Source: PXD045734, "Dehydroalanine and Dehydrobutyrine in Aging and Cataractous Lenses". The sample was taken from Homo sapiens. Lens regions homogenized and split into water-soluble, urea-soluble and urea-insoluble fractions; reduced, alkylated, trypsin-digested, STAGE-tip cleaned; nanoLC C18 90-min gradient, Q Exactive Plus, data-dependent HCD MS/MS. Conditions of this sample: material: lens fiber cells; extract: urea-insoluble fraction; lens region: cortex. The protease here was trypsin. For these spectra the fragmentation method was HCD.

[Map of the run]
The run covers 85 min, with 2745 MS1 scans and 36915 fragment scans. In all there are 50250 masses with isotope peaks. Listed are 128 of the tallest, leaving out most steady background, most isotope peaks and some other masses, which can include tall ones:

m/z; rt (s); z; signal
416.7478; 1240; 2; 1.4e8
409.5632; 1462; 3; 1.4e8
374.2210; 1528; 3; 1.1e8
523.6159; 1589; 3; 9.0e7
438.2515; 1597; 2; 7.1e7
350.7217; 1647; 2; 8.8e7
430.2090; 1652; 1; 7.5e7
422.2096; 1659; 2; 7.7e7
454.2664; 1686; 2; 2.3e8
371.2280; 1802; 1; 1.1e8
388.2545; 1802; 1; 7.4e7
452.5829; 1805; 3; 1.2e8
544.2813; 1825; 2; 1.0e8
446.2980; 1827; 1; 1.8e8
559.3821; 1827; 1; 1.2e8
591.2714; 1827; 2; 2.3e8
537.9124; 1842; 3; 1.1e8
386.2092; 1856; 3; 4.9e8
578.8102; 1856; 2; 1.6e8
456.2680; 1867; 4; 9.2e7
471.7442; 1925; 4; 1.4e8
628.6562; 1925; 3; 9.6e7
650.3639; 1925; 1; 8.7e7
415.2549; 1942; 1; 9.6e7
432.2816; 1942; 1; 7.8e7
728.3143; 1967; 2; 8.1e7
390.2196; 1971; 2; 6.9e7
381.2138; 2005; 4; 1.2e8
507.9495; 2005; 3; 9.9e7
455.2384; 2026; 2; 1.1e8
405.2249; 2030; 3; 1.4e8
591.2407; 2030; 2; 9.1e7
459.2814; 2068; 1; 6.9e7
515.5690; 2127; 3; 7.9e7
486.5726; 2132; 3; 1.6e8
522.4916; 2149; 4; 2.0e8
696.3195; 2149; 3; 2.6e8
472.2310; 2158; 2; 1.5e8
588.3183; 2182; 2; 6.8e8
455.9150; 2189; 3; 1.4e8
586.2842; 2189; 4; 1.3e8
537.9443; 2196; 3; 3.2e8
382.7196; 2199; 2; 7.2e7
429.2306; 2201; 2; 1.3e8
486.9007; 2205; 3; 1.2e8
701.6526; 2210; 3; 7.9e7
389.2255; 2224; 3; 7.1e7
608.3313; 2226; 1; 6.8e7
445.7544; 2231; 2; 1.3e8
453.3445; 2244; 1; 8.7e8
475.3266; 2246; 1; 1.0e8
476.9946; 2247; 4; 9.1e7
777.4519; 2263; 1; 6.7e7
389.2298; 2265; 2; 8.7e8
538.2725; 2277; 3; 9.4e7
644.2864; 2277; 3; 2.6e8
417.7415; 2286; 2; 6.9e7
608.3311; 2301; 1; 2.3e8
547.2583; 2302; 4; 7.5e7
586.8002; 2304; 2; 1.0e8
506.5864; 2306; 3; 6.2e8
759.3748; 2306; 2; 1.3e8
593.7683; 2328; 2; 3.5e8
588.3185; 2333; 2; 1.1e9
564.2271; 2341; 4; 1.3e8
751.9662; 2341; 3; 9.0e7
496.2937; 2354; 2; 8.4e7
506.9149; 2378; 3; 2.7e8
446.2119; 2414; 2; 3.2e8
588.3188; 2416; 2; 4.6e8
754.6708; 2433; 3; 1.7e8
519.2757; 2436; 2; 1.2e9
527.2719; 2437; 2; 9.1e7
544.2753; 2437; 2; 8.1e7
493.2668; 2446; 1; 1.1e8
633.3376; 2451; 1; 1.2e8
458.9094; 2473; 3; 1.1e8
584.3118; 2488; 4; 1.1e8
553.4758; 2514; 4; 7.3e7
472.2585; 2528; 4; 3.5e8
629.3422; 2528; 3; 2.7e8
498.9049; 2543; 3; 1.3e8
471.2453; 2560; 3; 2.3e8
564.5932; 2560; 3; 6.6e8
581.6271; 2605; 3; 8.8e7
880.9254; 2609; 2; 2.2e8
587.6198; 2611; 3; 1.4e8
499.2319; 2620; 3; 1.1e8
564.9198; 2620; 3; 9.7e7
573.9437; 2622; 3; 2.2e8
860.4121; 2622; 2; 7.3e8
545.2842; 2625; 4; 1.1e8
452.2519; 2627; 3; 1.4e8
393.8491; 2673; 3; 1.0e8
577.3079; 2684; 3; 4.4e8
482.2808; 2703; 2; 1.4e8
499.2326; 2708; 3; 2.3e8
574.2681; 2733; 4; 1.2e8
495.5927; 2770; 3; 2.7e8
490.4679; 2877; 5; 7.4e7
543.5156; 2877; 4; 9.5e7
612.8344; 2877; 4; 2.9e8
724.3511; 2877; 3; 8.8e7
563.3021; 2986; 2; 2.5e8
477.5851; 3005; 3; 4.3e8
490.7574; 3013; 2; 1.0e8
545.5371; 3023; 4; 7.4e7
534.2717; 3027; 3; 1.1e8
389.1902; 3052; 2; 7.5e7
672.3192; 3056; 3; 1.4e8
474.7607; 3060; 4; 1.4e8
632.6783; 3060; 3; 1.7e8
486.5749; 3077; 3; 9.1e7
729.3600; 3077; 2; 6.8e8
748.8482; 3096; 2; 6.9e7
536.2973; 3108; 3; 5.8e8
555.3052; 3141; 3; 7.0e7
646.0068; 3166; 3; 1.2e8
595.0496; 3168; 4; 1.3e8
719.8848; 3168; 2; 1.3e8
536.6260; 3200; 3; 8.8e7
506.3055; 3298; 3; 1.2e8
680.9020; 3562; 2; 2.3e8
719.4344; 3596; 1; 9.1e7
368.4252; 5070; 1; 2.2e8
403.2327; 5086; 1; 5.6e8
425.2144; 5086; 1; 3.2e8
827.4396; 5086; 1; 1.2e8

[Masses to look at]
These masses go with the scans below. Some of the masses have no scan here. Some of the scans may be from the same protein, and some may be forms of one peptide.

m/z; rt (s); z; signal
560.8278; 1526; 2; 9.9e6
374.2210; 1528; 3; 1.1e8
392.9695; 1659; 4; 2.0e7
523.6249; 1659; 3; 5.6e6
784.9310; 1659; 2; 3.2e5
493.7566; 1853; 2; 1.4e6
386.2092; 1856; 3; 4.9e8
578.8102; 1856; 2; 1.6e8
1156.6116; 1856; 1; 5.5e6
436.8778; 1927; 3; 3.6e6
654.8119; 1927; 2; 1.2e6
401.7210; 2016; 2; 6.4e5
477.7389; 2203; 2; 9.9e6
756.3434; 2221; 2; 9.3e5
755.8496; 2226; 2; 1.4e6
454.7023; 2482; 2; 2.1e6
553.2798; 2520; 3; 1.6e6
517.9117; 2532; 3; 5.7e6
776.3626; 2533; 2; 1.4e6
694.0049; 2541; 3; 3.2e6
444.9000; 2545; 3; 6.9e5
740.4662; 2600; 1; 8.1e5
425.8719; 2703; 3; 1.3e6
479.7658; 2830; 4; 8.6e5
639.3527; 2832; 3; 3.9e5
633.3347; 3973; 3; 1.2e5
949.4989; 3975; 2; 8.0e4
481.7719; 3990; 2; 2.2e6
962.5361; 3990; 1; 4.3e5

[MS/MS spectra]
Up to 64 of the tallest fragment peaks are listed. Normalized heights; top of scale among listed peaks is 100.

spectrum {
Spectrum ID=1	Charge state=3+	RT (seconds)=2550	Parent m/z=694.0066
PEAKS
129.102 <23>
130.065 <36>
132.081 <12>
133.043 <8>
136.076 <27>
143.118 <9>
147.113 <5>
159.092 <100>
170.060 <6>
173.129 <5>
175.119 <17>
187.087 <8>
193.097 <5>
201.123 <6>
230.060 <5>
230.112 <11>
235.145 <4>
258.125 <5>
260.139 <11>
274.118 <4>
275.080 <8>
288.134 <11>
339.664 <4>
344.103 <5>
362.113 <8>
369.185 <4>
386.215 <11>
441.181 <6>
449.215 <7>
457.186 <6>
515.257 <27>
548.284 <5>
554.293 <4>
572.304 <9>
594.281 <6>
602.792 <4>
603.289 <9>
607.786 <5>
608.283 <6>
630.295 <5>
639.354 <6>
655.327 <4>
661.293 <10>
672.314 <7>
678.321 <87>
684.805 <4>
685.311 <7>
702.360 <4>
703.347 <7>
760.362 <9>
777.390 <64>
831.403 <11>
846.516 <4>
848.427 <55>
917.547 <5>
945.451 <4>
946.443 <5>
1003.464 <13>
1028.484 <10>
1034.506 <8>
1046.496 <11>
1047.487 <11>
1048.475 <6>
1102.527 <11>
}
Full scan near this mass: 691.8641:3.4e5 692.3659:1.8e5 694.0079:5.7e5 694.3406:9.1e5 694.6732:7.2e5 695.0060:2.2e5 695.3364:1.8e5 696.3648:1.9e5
Peptide call: C[Carbamidomethyl]NSIKVEGGTWAVYERPN (very high)
Protein: Gamma-crystallin S (CRYGS, P22914)
Peak annotations:
a1	133.043
Imm-Y	136.076
Imm-W	159.092
internal SI-CO	173.129
internal SI	201.123
y2	230.112
internal WA	258.125
internal TW-CO	260.139
b2	275.080
internal TW	288.134
y5++	339.664
b3-H2O	344.103
b3	362.113
y3-NH3	369.185
y3	386.215
internal YER	449.215
b4-H2O	457.186
y4	515.257
internal VYER	548.284
b5	603.289
b11-H2O++	607.786
b11-NH3++	608.283
y5-NH3	661.293
y5	678.321
b6	702.360
y6-NH3	760.362
y6	777.390
b7	831.403
y7	848.427
b9	945.451
b10-H2O	1028.484
y8	1034.506
b10	1046.496

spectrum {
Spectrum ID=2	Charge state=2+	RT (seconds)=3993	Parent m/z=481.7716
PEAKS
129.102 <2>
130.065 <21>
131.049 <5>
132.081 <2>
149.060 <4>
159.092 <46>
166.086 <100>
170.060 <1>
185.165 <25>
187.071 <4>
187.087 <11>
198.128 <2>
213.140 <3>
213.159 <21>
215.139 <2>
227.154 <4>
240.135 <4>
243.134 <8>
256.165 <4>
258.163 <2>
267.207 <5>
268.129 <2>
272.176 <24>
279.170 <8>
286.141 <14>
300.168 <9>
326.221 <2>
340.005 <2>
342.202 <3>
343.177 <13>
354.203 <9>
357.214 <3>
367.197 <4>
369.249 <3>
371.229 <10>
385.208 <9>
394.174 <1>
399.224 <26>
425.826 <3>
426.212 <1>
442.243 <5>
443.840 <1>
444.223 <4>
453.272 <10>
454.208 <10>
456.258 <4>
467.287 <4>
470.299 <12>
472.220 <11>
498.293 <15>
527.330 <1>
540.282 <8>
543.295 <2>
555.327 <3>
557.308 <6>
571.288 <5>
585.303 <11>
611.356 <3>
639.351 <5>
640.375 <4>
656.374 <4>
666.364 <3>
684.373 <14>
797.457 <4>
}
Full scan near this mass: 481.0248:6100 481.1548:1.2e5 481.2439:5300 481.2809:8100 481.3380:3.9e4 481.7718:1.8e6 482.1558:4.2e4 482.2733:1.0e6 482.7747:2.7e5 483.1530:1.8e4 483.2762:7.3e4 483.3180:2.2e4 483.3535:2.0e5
Peptide call: VLEGVWIF (very high)
Protein: Gamma-crystallin S (CRYGS, P22914)
Peak annotations:
Imm-W	159.092
y1	166.086
a2	185.165
internal EG	187.071
b2	213.159
internal LE-CO	215.139
internal LE	243.134
internal EGV-H2O	268.129
y2	279.170
internal EGV	286.141
b3	342.202
internal GVW	343.177
a4	371.229
b4	399.224
internal GVWI	456.258
a5	470.299
internal EGVW	472.220
b5	498.293
a6	656.374
b6-H2O	666.364
b6	684.373
b7	797.457

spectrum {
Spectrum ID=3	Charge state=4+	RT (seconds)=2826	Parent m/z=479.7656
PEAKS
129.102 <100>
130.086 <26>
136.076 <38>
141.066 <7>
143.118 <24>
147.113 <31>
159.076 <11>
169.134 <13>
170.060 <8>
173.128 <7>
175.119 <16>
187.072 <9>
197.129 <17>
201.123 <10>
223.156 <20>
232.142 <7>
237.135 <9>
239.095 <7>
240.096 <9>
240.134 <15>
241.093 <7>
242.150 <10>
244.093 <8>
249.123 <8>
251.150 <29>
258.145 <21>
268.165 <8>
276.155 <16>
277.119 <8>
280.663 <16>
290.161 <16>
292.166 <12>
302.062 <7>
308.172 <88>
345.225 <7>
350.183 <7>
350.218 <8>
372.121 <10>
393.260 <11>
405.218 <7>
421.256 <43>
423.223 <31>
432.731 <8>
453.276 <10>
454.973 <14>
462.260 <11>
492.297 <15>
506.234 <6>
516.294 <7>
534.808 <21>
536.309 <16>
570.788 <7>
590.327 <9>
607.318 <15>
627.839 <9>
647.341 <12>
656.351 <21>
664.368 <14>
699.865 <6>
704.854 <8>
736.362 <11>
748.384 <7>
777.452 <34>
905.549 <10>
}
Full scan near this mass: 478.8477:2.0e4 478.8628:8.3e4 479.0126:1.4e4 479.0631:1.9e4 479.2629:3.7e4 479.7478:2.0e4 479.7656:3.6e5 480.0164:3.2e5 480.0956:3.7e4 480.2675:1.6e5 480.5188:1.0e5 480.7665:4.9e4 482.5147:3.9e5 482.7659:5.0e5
Peptide call: AVHLPSGGQ[Deamidated]YKIQIFEK (high)
Protein: Gamma-crystallin S (CRYGS, P22914)
Peak annotations:
y1-H2O	129.102
y1-NH3	130.086
Imm-Y	136.076
a2	143.118
y1	147.113
internal GQ[Deamidated]-CO	159.076
internal GQ[Deamidated]	187.072
internal HL-CO	223.156
internal VH	237.135
internal IQ	242.150
internal GGQ[Deamidated]	244.093
internal FE-CO	249.123
internal HL	251.150
y2-H2O	258.145
y2	276.155
internal FE	277.119
b3-H2O	290.161
internal YK	292.166
b3	308.172
internal VHL	350.218
a4	393.260
y3-H2O	405.218
b4	421.256
y3	423.223
y7++	453.276
y8++	534.808
y4	536.309
y9-H2O++	590.327
y10++	627.839
y5-NH3	647.341
y11++	656.351
y5	664.368
y12++	699.865
y6	777.452
y7	905.549

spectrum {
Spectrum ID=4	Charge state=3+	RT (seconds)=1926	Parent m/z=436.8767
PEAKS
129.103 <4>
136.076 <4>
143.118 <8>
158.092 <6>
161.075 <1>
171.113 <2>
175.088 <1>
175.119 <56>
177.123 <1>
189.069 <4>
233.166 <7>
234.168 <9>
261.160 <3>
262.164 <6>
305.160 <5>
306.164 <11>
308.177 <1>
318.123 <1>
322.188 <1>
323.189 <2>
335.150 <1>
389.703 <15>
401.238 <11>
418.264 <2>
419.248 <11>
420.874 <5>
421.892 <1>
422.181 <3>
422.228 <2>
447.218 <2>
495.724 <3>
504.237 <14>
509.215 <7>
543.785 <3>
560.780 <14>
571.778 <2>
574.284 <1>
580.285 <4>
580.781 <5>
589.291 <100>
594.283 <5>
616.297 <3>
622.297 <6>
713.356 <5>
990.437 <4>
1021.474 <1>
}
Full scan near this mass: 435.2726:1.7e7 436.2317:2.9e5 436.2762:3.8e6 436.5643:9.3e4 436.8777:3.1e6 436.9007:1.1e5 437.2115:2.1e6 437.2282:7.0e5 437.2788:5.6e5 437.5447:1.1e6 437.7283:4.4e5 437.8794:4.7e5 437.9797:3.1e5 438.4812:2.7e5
Peptide call: MGLNDRLSSC[Carbamidomethyl]R (very high)
Protein: Gamma-crystallin S (CRYGS, P22914)
Peak annotations:
internal GL-CO	143.118
y1-NH3	158.092
a2	161.075
internal GL	171.113
y1	175.119
b2	189.069
y2-NH3	318.123
y2	335.150
y6++	389.703
y3	422.181
y7++	447.218
y8-NH3++	495.724
y8++	504.237
y4	509.215
y9++	560.780
y10-H2O++	580.285
y10-NH3++	580.781
y10++	589.291
y5	622.297
y8-NH3	990.437

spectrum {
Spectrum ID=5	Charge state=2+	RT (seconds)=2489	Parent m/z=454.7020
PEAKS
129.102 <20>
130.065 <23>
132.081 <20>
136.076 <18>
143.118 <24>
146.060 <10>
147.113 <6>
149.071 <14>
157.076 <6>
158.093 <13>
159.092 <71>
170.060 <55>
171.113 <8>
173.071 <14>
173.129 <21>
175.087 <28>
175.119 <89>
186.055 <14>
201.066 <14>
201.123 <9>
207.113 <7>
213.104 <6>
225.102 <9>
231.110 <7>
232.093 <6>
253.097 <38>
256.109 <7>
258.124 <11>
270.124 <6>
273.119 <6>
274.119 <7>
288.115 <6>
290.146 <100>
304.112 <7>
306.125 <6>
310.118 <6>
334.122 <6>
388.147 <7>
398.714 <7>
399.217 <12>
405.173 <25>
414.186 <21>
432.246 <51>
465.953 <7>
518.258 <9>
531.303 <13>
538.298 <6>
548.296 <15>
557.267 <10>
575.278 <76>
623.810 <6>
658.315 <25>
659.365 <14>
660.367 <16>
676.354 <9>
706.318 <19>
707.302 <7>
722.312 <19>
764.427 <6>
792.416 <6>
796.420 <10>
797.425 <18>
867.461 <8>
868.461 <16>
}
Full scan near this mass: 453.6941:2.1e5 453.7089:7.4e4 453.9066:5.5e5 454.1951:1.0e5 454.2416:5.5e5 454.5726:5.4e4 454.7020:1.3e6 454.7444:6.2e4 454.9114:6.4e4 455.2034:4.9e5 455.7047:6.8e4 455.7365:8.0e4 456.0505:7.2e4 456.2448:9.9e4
Peptide call: WM[Oxidation]GLN[Deamidated]DR (moderate); or W[Oxidation]MGLN[Deamidated]DR (very low)
Localization is not certain.
Protein: Gamma-crystallin S (CRYGS, P22914)
Peak annotations (best match):
y1-NH3	158.093
Imm-W	159.092
y1	175.119
b2-CH4SO	270.124
y2-NH3	273.119
y2	290.146
a2	306.125
b2	334.122
y3-NH3	388.147
y3	405.173
y4	518.258
y5-H2O	557.267
y5	575.278
y6-CH4SO	658.315
y6	722.312

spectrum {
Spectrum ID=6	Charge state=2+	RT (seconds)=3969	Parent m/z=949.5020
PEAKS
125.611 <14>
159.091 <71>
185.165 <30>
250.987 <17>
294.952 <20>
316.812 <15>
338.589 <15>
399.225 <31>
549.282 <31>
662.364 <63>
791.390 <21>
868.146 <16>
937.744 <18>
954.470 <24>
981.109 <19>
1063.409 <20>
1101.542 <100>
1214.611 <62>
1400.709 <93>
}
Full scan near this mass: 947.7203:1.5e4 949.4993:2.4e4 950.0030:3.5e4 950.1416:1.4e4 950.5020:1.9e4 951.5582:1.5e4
Compared with scan 2, this peptide measures about 935.46 Da heavier. The peaks in common include scan 2's b4. Shifted by that mass: that scan's y1 to 1101.542 (y8 here), y2 to 1214.611 (y9 here).
Peptide call: VLEGVWIFYELPNYR (very high)
Protein: Gamma-crystallin S (CRYGS, P22914)
Peak annotations:
Imm-W	159.091
a2	185.165
b4	399.225
y4	549.282
y5	662.364
y7	954.470
y8	1101.542
y9	1214.611
y10	1400.709

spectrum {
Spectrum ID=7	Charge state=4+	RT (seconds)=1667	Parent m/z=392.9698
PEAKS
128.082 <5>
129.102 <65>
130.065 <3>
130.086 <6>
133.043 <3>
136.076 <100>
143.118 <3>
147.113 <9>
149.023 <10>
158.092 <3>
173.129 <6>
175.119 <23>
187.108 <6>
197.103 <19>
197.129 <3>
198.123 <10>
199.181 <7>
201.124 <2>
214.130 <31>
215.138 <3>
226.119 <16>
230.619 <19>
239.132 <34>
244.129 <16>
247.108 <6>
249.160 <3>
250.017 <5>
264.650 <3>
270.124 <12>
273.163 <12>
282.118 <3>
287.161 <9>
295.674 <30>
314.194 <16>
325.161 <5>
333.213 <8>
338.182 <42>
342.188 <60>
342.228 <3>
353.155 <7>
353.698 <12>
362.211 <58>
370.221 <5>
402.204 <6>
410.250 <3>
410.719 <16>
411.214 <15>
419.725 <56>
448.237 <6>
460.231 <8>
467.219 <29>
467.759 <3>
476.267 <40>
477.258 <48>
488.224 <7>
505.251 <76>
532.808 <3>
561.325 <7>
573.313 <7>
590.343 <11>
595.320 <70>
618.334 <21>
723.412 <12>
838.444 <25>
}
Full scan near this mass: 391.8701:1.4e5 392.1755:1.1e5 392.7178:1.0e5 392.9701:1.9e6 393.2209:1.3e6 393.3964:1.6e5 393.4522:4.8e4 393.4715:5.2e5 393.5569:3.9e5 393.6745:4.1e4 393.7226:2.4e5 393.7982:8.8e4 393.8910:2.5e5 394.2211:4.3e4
Peptide call: GRQYLLDKKEYR (very high)
Protein: Gamma-crystallin S (CRYGS, P22914)
Peak annotations:
Imm-Y	136.076
y1-NH3	158.092
y1	175.119
b2-NH3	197.103
b2	214.130
internal DK	244.129
a3	314.194
b3-NH3	325.161
y2	338.182
b3	342.188
y5-NH3++	353.698
y5++	362.211
y6-H2O++	410.719
y6-NH3++	411.214
y6++	419.725
y7++	476.267
a4	477.258
b4-NH3	488.224
b4	505.251
y8++	532.808
a5	590.343
y4	595.320
b5	618.334
y5	723.412
y6	838.444

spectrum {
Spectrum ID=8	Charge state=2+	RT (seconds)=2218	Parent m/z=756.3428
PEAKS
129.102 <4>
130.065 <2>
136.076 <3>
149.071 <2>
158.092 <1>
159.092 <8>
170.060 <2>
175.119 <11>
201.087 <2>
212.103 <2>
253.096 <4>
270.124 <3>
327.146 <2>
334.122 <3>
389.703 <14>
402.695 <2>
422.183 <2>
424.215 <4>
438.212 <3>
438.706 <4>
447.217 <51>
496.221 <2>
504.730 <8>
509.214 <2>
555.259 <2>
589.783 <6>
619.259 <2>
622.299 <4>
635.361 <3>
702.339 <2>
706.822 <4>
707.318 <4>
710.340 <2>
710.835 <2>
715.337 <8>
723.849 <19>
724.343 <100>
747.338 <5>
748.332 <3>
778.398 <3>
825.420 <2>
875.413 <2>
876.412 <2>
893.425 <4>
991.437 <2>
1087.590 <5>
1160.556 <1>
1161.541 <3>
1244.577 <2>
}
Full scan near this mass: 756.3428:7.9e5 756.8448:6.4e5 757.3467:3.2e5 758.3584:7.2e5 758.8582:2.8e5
Against scan 4, this peptide measures about 203.06 Da heavier. Shared peaks include that scan's y1, y3, y4, y5, y6++ and y7++.
Peptide call: WM[Oxidation]GLN[Deamidated]DRLSSC[Carbamidomethyl]R (very high)
Protein: Gamma-crystallin S (CRYGS, P22914)
Peak annotations:
y1-NH3	158.092
Imm-W	159.092
y1	175.119
b2-CH4SO	270.124
b3-CH4SO	327.146
b2	334.122
y6++	389.703
y3	422.183
y7-H2O++	438.212
y7-NH3++	438.706
y7++	447.217
y8-NH3++	496.221
y8++	504.730
y4	509.214
b5-CH4SO	555.259
y10++	589.783
b5	619.259
y5	622.299
prec-CH4SO++	724.343
prec-H2O++	747.338
y6	778.398
y7-H2O	875.413
y7	893.425
y10-H2O	1160.556
y10-NH3	1161.541

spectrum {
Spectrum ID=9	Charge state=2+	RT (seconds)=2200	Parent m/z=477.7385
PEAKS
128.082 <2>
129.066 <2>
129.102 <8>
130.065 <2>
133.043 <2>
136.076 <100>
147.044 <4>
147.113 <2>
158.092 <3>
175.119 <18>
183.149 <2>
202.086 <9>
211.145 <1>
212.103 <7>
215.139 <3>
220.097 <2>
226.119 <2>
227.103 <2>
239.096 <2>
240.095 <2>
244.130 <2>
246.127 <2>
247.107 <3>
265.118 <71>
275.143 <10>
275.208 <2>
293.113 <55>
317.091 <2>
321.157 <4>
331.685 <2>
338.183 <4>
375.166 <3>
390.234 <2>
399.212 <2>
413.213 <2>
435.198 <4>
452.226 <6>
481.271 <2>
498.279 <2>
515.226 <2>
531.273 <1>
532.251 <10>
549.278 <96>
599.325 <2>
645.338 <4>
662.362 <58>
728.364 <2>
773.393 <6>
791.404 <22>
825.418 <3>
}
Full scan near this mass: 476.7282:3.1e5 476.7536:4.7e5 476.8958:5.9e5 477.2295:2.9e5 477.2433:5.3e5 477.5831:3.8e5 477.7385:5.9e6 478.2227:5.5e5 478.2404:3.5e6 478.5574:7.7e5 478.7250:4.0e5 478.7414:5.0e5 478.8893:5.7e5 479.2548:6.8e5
Peptide call: YELPNYR (very high)
Protein: Gamma-crystallin S (CRYGS, P22914) (or a close relative)
Peak annotations:
Imm-Y	136.076
y1-NH3	158.092
y1	175.119
internal LP-CO	183.149
internal LP	211.145
internal PN	212.103
a2	265.118
y4++	275.143
b2	293.113
y2-NH3	321.157
y5++	331.685
y2	338.183
internal PNY	375.166
y3-NH3	435.198
y3	452.226
y4-NH3	532.251
y4	549.278
y5-NH3	645.338
y5	662.362
y6-H2O	773.393
y6	791.404

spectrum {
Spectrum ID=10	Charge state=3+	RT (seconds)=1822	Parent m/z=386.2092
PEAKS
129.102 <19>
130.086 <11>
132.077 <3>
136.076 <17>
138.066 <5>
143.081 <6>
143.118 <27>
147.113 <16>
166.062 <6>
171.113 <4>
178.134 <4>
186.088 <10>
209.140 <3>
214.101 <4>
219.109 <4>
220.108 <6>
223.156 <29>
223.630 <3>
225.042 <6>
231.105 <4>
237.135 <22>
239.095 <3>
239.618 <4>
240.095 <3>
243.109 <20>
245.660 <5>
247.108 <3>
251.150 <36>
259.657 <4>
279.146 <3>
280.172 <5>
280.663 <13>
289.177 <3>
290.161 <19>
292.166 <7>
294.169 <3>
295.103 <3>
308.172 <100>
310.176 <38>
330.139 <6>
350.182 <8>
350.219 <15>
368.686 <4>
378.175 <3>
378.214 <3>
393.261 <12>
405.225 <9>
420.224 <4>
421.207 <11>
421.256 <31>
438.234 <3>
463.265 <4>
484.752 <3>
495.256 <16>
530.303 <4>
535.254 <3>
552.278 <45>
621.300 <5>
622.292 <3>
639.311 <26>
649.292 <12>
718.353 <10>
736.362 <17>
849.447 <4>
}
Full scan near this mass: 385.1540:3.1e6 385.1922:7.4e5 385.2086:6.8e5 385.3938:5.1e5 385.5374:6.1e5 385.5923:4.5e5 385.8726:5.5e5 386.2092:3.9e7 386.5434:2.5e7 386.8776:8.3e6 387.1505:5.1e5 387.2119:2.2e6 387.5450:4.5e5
Relative to scan 3, the neutral mass is about 759.43 Da lighter. The peaks in common include that scan's b3, b4 and y1.
Peptide call: AVHLPSGGQYK (very high)
Protein: Gamma-crystallin S (CRYGS, P22914)
Peak annotations:
y1-H2O	129.102
y1-NH3	130.086
Imm-Y	136.076
a2	143.118
y1	147.113
b2	171.113
internal GQ	186.088
internal VH-CO	209.140
internal HL-CO	223.156
internal VH	237.135
y4-NH3++	239.618
internal GGQ	243.109
internal HL	251.150
b5++	259.657
b3-H2O	290.161
y2-H2O	292.166
b6-H2O++	294.169
b3	308.172
y2	310.176
internal SGGQ	330.139
internal VHL	350.219
y7++	368.686
a4	393.261
y3-H2O	420.224
y3-NH3	421.207
b4	421.256
y3	438.234
y9-H2O++	484.752
y4	495.256
y5-NH3	535.254
y5	552.278
y6-H2O	621.300
y6	639.311
y7-H2O	718.353
y7	736.362
y8	849.447

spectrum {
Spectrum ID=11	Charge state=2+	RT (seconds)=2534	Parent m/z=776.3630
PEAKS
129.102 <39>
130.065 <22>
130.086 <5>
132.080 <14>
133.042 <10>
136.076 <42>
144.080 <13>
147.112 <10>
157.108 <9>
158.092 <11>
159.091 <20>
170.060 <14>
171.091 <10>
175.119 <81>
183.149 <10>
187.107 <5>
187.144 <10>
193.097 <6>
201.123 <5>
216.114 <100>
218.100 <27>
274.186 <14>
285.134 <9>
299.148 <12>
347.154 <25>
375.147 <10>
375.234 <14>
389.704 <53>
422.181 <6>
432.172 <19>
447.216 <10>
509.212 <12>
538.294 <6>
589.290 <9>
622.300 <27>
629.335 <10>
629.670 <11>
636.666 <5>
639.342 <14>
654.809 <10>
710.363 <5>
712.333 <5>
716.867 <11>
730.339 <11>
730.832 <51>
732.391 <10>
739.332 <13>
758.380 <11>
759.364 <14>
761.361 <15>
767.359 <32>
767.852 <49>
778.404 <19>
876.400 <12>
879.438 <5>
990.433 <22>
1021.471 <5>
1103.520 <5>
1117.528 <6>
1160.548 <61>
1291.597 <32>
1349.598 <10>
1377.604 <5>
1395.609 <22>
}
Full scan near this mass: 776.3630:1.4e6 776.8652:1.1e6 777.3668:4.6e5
Relative to scan 4, the neutral mass is about 243.10 Da heavier. Shared peaks include that scan's y1, y3, y4, y5, y6++, y7++ and y10++. Shifted by that mass: scan 4's b2 to 432.172 (b3 here).
Peptide call: [Carbamidomethyl]-WMGLNDRLSSC[Carbamidomethyl]R (high)
Protein: Gamma-crystallin S (CRYGS, P22914)
Peak annotations:
Imm-C(cam)	133.042
y1-H2O	157.108
y1-NH3	158.092
Imm-W	159.091
y1	175.119
internal LS	201.123
a1	216.114
a2	347.154
b2	375.147
y6++	389.704
y3	422.181
b3	432.172
y7++	447.216
y4	509.212
y10++	589.290
y5	622.300
y11++	654.809
y6-NH3	761.361
prec-H2O++	767.359
prec-NH3++	767.852
y6	778.404
y7-NH3	876.400
y8-NH3	990.433
y9-NH3	1103.520
y10-NH3	1160.548
y11-NH3	1291.597
b11	1377.604

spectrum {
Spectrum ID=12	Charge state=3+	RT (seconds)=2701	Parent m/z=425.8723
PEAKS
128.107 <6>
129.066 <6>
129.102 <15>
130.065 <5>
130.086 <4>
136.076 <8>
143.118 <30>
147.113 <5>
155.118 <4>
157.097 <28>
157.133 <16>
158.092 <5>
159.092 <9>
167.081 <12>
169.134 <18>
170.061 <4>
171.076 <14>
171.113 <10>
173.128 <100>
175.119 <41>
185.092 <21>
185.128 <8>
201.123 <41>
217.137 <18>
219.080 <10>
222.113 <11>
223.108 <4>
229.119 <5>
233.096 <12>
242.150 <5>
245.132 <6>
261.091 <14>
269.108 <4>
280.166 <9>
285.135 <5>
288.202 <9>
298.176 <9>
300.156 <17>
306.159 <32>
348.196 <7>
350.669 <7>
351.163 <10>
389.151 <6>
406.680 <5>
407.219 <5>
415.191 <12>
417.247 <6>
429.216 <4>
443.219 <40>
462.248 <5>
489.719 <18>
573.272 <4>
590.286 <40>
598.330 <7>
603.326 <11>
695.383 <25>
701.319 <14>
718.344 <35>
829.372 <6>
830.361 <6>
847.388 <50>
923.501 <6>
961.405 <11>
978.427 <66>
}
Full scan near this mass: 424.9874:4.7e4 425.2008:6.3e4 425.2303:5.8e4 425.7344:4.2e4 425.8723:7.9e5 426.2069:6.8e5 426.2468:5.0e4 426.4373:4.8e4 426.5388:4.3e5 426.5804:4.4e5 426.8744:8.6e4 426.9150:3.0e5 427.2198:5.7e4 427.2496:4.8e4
Peptide call: PSIMEQFHMR (very high)
Protein: Gamma-crystallin S (CRYGS, P22914)
Peak annotations:
a2	157.097
y1-NH3	158.092
b2-H2O	167.081
internal SI-CO	173.128
y1	175.119
b2	185.092
internal SI	201.123
internal IM-CO	217.137
y3++	222.113
internal ME-CO	233.096
internal IM	245.132
internal ME	261.091
internal HM	269.108
b3-H2O	280.166
internal FH	285.135
b3	298.176
y2	306.159
y5-NH3++	351.163
internal MEQ	389.151
y6-H2O++	415.191
b4	429.216
y3	443.219
y7++	489.719
y4	590.286
y5-NH3	701.319
y5	718.344
y6-H2O	829.372
y6-NH3	830.361
y6	847.388
y7-NH3	961.405
y7	978.427

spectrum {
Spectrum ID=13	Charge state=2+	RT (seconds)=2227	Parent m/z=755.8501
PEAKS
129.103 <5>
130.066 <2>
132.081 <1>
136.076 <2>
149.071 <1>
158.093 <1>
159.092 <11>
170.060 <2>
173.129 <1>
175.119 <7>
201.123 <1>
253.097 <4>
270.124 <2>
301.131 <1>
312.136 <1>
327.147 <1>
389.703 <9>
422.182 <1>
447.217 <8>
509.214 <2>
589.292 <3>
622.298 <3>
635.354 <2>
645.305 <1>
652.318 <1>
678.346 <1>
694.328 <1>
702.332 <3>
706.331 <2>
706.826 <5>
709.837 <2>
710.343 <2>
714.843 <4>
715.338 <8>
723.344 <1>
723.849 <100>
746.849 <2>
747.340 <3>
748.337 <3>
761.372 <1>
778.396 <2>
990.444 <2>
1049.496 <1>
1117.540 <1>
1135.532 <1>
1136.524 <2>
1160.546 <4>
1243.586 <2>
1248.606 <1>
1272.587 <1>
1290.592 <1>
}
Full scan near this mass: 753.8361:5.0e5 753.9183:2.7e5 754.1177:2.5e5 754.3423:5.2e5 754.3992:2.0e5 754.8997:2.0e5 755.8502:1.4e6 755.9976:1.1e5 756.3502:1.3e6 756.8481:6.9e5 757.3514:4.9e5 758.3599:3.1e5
Compared with scan 8, the neutral mass is about 0.99 Da lighter. Shared peaks include scan 8's y1, y3, y4, y5, y6, y6++ and y7++. Shifted by that mass, divided by the ion's charge: scan 8's y10++ to 589.292.
Peptide call: WM[Oxidation]GLNDRLSSC[Carbamidomethyl]R (moderate)
Protein: Gamma-crystallin S (CRYGS, P22914), if the peptide is right
Peak annotations:
y1-NH3	158.093
Imm-W	159.092
y1	175.119
b2-CH4SO	270.124
b3-CH4SO	327.147
y6++	389.703
y3	422.182
y7++	447.217
y4	509.214
y10++	589.292
y5	622.298
prec-CH4SO++	723.849
prec-H2O++	746.849
prec-NH3++	747.340
y6-NH3	761.372
y6	778.396
y8-NH3	990.444
y10-NH3	1160.546
b11-CH4SO	1272.587

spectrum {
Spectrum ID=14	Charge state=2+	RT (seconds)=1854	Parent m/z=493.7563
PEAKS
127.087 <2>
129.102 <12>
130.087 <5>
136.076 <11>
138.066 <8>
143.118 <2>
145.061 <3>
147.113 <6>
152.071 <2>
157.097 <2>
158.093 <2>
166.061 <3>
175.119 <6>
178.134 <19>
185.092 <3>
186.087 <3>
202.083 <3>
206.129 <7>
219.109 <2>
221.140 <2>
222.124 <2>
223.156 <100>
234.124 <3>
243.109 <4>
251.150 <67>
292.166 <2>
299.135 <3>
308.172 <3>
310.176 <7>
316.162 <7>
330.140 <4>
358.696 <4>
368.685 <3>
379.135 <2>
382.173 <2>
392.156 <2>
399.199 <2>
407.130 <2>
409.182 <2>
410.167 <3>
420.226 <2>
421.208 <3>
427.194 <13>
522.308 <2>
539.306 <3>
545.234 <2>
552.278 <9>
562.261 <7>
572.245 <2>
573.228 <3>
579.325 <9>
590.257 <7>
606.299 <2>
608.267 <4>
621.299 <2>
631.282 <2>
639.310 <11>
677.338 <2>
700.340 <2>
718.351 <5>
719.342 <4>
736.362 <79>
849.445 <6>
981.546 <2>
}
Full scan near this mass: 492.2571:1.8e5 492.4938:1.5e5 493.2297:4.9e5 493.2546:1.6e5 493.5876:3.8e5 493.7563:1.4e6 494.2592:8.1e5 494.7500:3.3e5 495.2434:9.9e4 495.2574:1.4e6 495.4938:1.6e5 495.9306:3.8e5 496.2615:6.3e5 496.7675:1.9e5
Relative to scan 10, the neutral mass is about 170.11 Da lighter. Recurring here: that scan's y1, y2, y5, y6, y7, y7++ and y8. Moved by the same mass: scan 10's b4 to 251.150 (b2 here).
Peptide call: HLPSGGQYK (very high)
Protein: Gamma-crystallin S (CRYGS, P22914)
Peak annotations:
y1-H2O	129.102
y1-NH3	130.087
Imm-Y	136.076
internal SG	145.061
y1	147.113
internal PS-CO	157.097
internal GQ-CO	158.093
internal PS	185.092
internal GQ	186.087
internal SGG	202.083
a2	223.156
internal GGQ	243.109
b2	251.150
y2-H2O	292.166
internal PSGG	299.135
y2	310.176
internal SGGQ	330.140
y7++	368.685
y3-H2O	420.226
y3-NH3	421.208
internal PSGGQ	427.194
y5	552.278
internal PSGGQY	590.257
y6-H2O	621.299
y6	639.310
b7	677.338
y7-H2O	718.351
y7-NH3	719.342
y7	736.362
y8	849.445

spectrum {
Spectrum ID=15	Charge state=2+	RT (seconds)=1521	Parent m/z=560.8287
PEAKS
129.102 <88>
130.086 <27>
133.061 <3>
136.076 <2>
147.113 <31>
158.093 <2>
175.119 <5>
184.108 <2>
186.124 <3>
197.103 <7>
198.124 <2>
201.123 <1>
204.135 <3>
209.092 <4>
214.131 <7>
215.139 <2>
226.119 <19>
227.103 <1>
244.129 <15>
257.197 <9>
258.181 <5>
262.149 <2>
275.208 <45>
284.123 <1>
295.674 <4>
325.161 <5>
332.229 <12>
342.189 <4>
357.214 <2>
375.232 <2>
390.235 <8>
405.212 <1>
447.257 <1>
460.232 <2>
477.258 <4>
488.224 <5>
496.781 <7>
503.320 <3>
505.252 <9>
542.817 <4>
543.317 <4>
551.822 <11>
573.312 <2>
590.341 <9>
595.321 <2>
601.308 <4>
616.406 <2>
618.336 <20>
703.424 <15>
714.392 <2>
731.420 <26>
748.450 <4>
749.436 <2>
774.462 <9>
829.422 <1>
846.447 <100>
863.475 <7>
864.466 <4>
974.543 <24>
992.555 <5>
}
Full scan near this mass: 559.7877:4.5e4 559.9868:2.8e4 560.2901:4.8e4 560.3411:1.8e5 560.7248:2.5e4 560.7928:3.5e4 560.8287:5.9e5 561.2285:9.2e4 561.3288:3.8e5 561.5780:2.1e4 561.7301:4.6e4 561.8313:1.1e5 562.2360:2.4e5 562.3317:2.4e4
Compared with scan 7, this peptide measures about 448.21 Da lighter. The peaks in common include that scan's b2, b3, b4 and b5. Shifted by that mass: scan 7's y4 to 147.113 (y1 here), y5 to 275.208 (y2 here), y6 to 390.235 (y3 here).
Peptide call: GRQYLLDKK (very high)
Protein: Gamma-crystallin S (CRYGS, P22914)
Peak annotations:
y1-H2O	129.102
y1-NH3	130.086
Imm-Y	136.076
y1	147.113
b2-NH3	197.103
b2	214.131
internal DK	244.129
y2-H2O	257.197
y2-NH3	258.181
y2	275.208
b3-NH3	325.161
b3	342.189
internal LDK	357.214
y3	390.235
internal QYL	405.212
a4	477.258
b4-NH3	488.224
y4	503.320
b4	505.252
prec-H2O++	551.822
a5	590.341
b5-NH3	601.308
y5	616.406
b5	618.336
a6	703.424
b6-NH3	714.392
b6	731.420
b7-NH3	829.422
b7	846.447
b8	974.543

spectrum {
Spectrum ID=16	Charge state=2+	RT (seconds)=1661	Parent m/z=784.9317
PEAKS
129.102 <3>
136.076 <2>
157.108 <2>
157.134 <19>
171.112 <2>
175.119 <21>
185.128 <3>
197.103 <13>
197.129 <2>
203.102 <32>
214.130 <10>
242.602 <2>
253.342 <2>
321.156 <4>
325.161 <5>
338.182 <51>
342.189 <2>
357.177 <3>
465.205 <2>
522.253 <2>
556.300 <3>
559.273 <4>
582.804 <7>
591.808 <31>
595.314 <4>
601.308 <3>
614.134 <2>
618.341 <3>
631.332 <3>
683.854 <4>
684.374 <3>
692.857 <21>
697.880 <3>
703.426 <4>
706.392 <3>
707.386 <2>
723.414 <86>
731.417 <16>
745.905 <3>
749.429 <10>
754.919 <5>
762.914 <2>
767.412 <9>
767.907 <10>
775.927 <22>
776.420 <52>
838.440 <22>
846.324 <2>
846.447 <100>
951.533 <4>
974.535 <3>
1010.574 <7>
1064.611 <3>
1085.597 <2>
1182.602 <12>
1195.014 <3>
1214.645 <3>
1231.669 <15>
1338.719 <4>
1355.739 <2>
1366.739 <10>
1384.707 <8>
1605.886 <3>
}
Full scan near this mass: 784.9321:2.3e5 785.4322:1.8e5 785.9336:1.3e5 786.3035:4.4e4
The same neutral mass as scan 7, at another charge and at about the same time. The peaks in common include that scan's b2, b3, b5, y1, y2, y4, y5 and y6.
Peptide call: GRQYLLDKKEYR (very high)
Protein: Gamma-crystallin S (CRYGS, P22914)
Peak annotations:
Imm-Y	136.076
y1-H2O	157.108
y1	175.119
b2-NH3	197.103
b2	214.130
y2-NH3	321.156
b3-NH3	325.161
y2	338.182
b3	342.189
y4	595.314
b5-NH3	601.308
b5	618.341
b11++	697.880
a6	703.426
y5-NH3	706.392
y5	723.414
b6	731.417
prec-H2O++	775.927
prec-NH3++	776.420
y6	838.440
b7	846.447
y7	951.533
b8	974.535
y8	1064.611
b9-NH3	1085.597
b10-NH3	1214.645
b10	1231.669
y10-NH3	1338.719
y10	1355.739

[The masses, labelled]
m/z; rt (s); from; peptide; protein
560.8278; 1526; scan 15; GRQYLLDKK; CRYGS
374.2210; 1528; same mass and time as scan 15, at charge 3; GRQYLLDKK; CRYGS
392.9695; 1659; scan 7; GRQYLLDKKEYR; CRYGS
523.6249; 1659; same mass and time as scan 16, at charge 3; GRQYLLDKKEYR; CRYGS
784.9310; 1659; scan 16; GRQYLLDKKEYR; CRYGS
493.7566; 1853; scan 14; HLPSGGQYK; CRYGS
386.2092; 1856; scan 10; AVHLPSGGQYK; CRYGS
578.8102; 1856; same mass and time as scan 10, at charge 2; AVHLPSGGQYK; CRYGS
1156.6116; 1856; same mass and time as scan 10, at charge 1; AVHLPSGGQYK; CRYGS
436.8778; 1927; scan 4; MGLNDRLSSC[Carbamidomethyl]R; CRYGS
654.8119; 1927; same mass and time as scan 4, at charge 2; MGLNDRLSSC[Carbamidomethyl]R; CRYGS
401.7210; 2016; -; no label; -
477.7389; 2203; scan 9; YELPNYR; CRYGS (or a close relative)
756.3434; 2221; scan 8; WM[Oxidation]GLN[Deamidated]DRLSSC[Carbamidomethyl]R; CRYGS
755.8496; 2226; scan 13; WM[Oxidation]GLNDRLSSC[Carbamidomethyl]R (uncertain); CRYGS, if the peptide is right
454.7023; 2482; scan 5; WM[Oxidation]GLN[Deamidated]DR (site uncertain); CRYGS
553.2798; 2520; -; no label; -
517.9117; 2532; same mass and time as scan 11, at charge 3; [Carbamidomethyl]-WMGLNDRLSSC[Carbamidomethyl]R; CRYGS
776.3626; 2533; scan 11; [Carbamidomethyl]-WMGLNDRLSSC[Carbamidomethyl]R; CRYGS
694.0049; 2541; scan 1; C[Carbamidomethyl]NSIKVEGGTWAVYERPN; CRYGS
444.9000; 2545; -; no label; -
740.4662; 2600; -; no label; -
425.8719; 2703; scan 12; PSIMEQFHMR; CRYGS
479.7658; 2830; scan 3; AVHLPSGGQ[Deamidated]YKIQIFEK; CRYGS
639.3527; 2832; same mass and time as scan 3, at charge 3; AVHLPSGGQ[Deamidated]YKIQIFEK; CRYGS
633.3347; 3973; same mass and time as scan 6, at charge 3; VLEGVWIFYELPNYR; CRYGS
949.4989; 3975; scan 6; VLEGVWIFYELPNYR; CRYGS
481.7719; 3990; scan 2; VLEGVWIF; CRYGS
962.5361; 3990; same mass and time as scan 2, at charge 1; VLEGVWIF; CRYGS

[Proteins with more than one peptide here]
- Scans 1, 2, 3, 4, 5, 6, 7, 8, 9, 10, 11, 12, 14, 15 and 16: 13 peptides of Gamma-crystallin S (CRYGS, P22914). These scans cover residues 37-54, 73-101, 116-125 and 132-158 of its 178 residues. 1 of the peptides could also come from a close relative. Scan 13 may belong here too.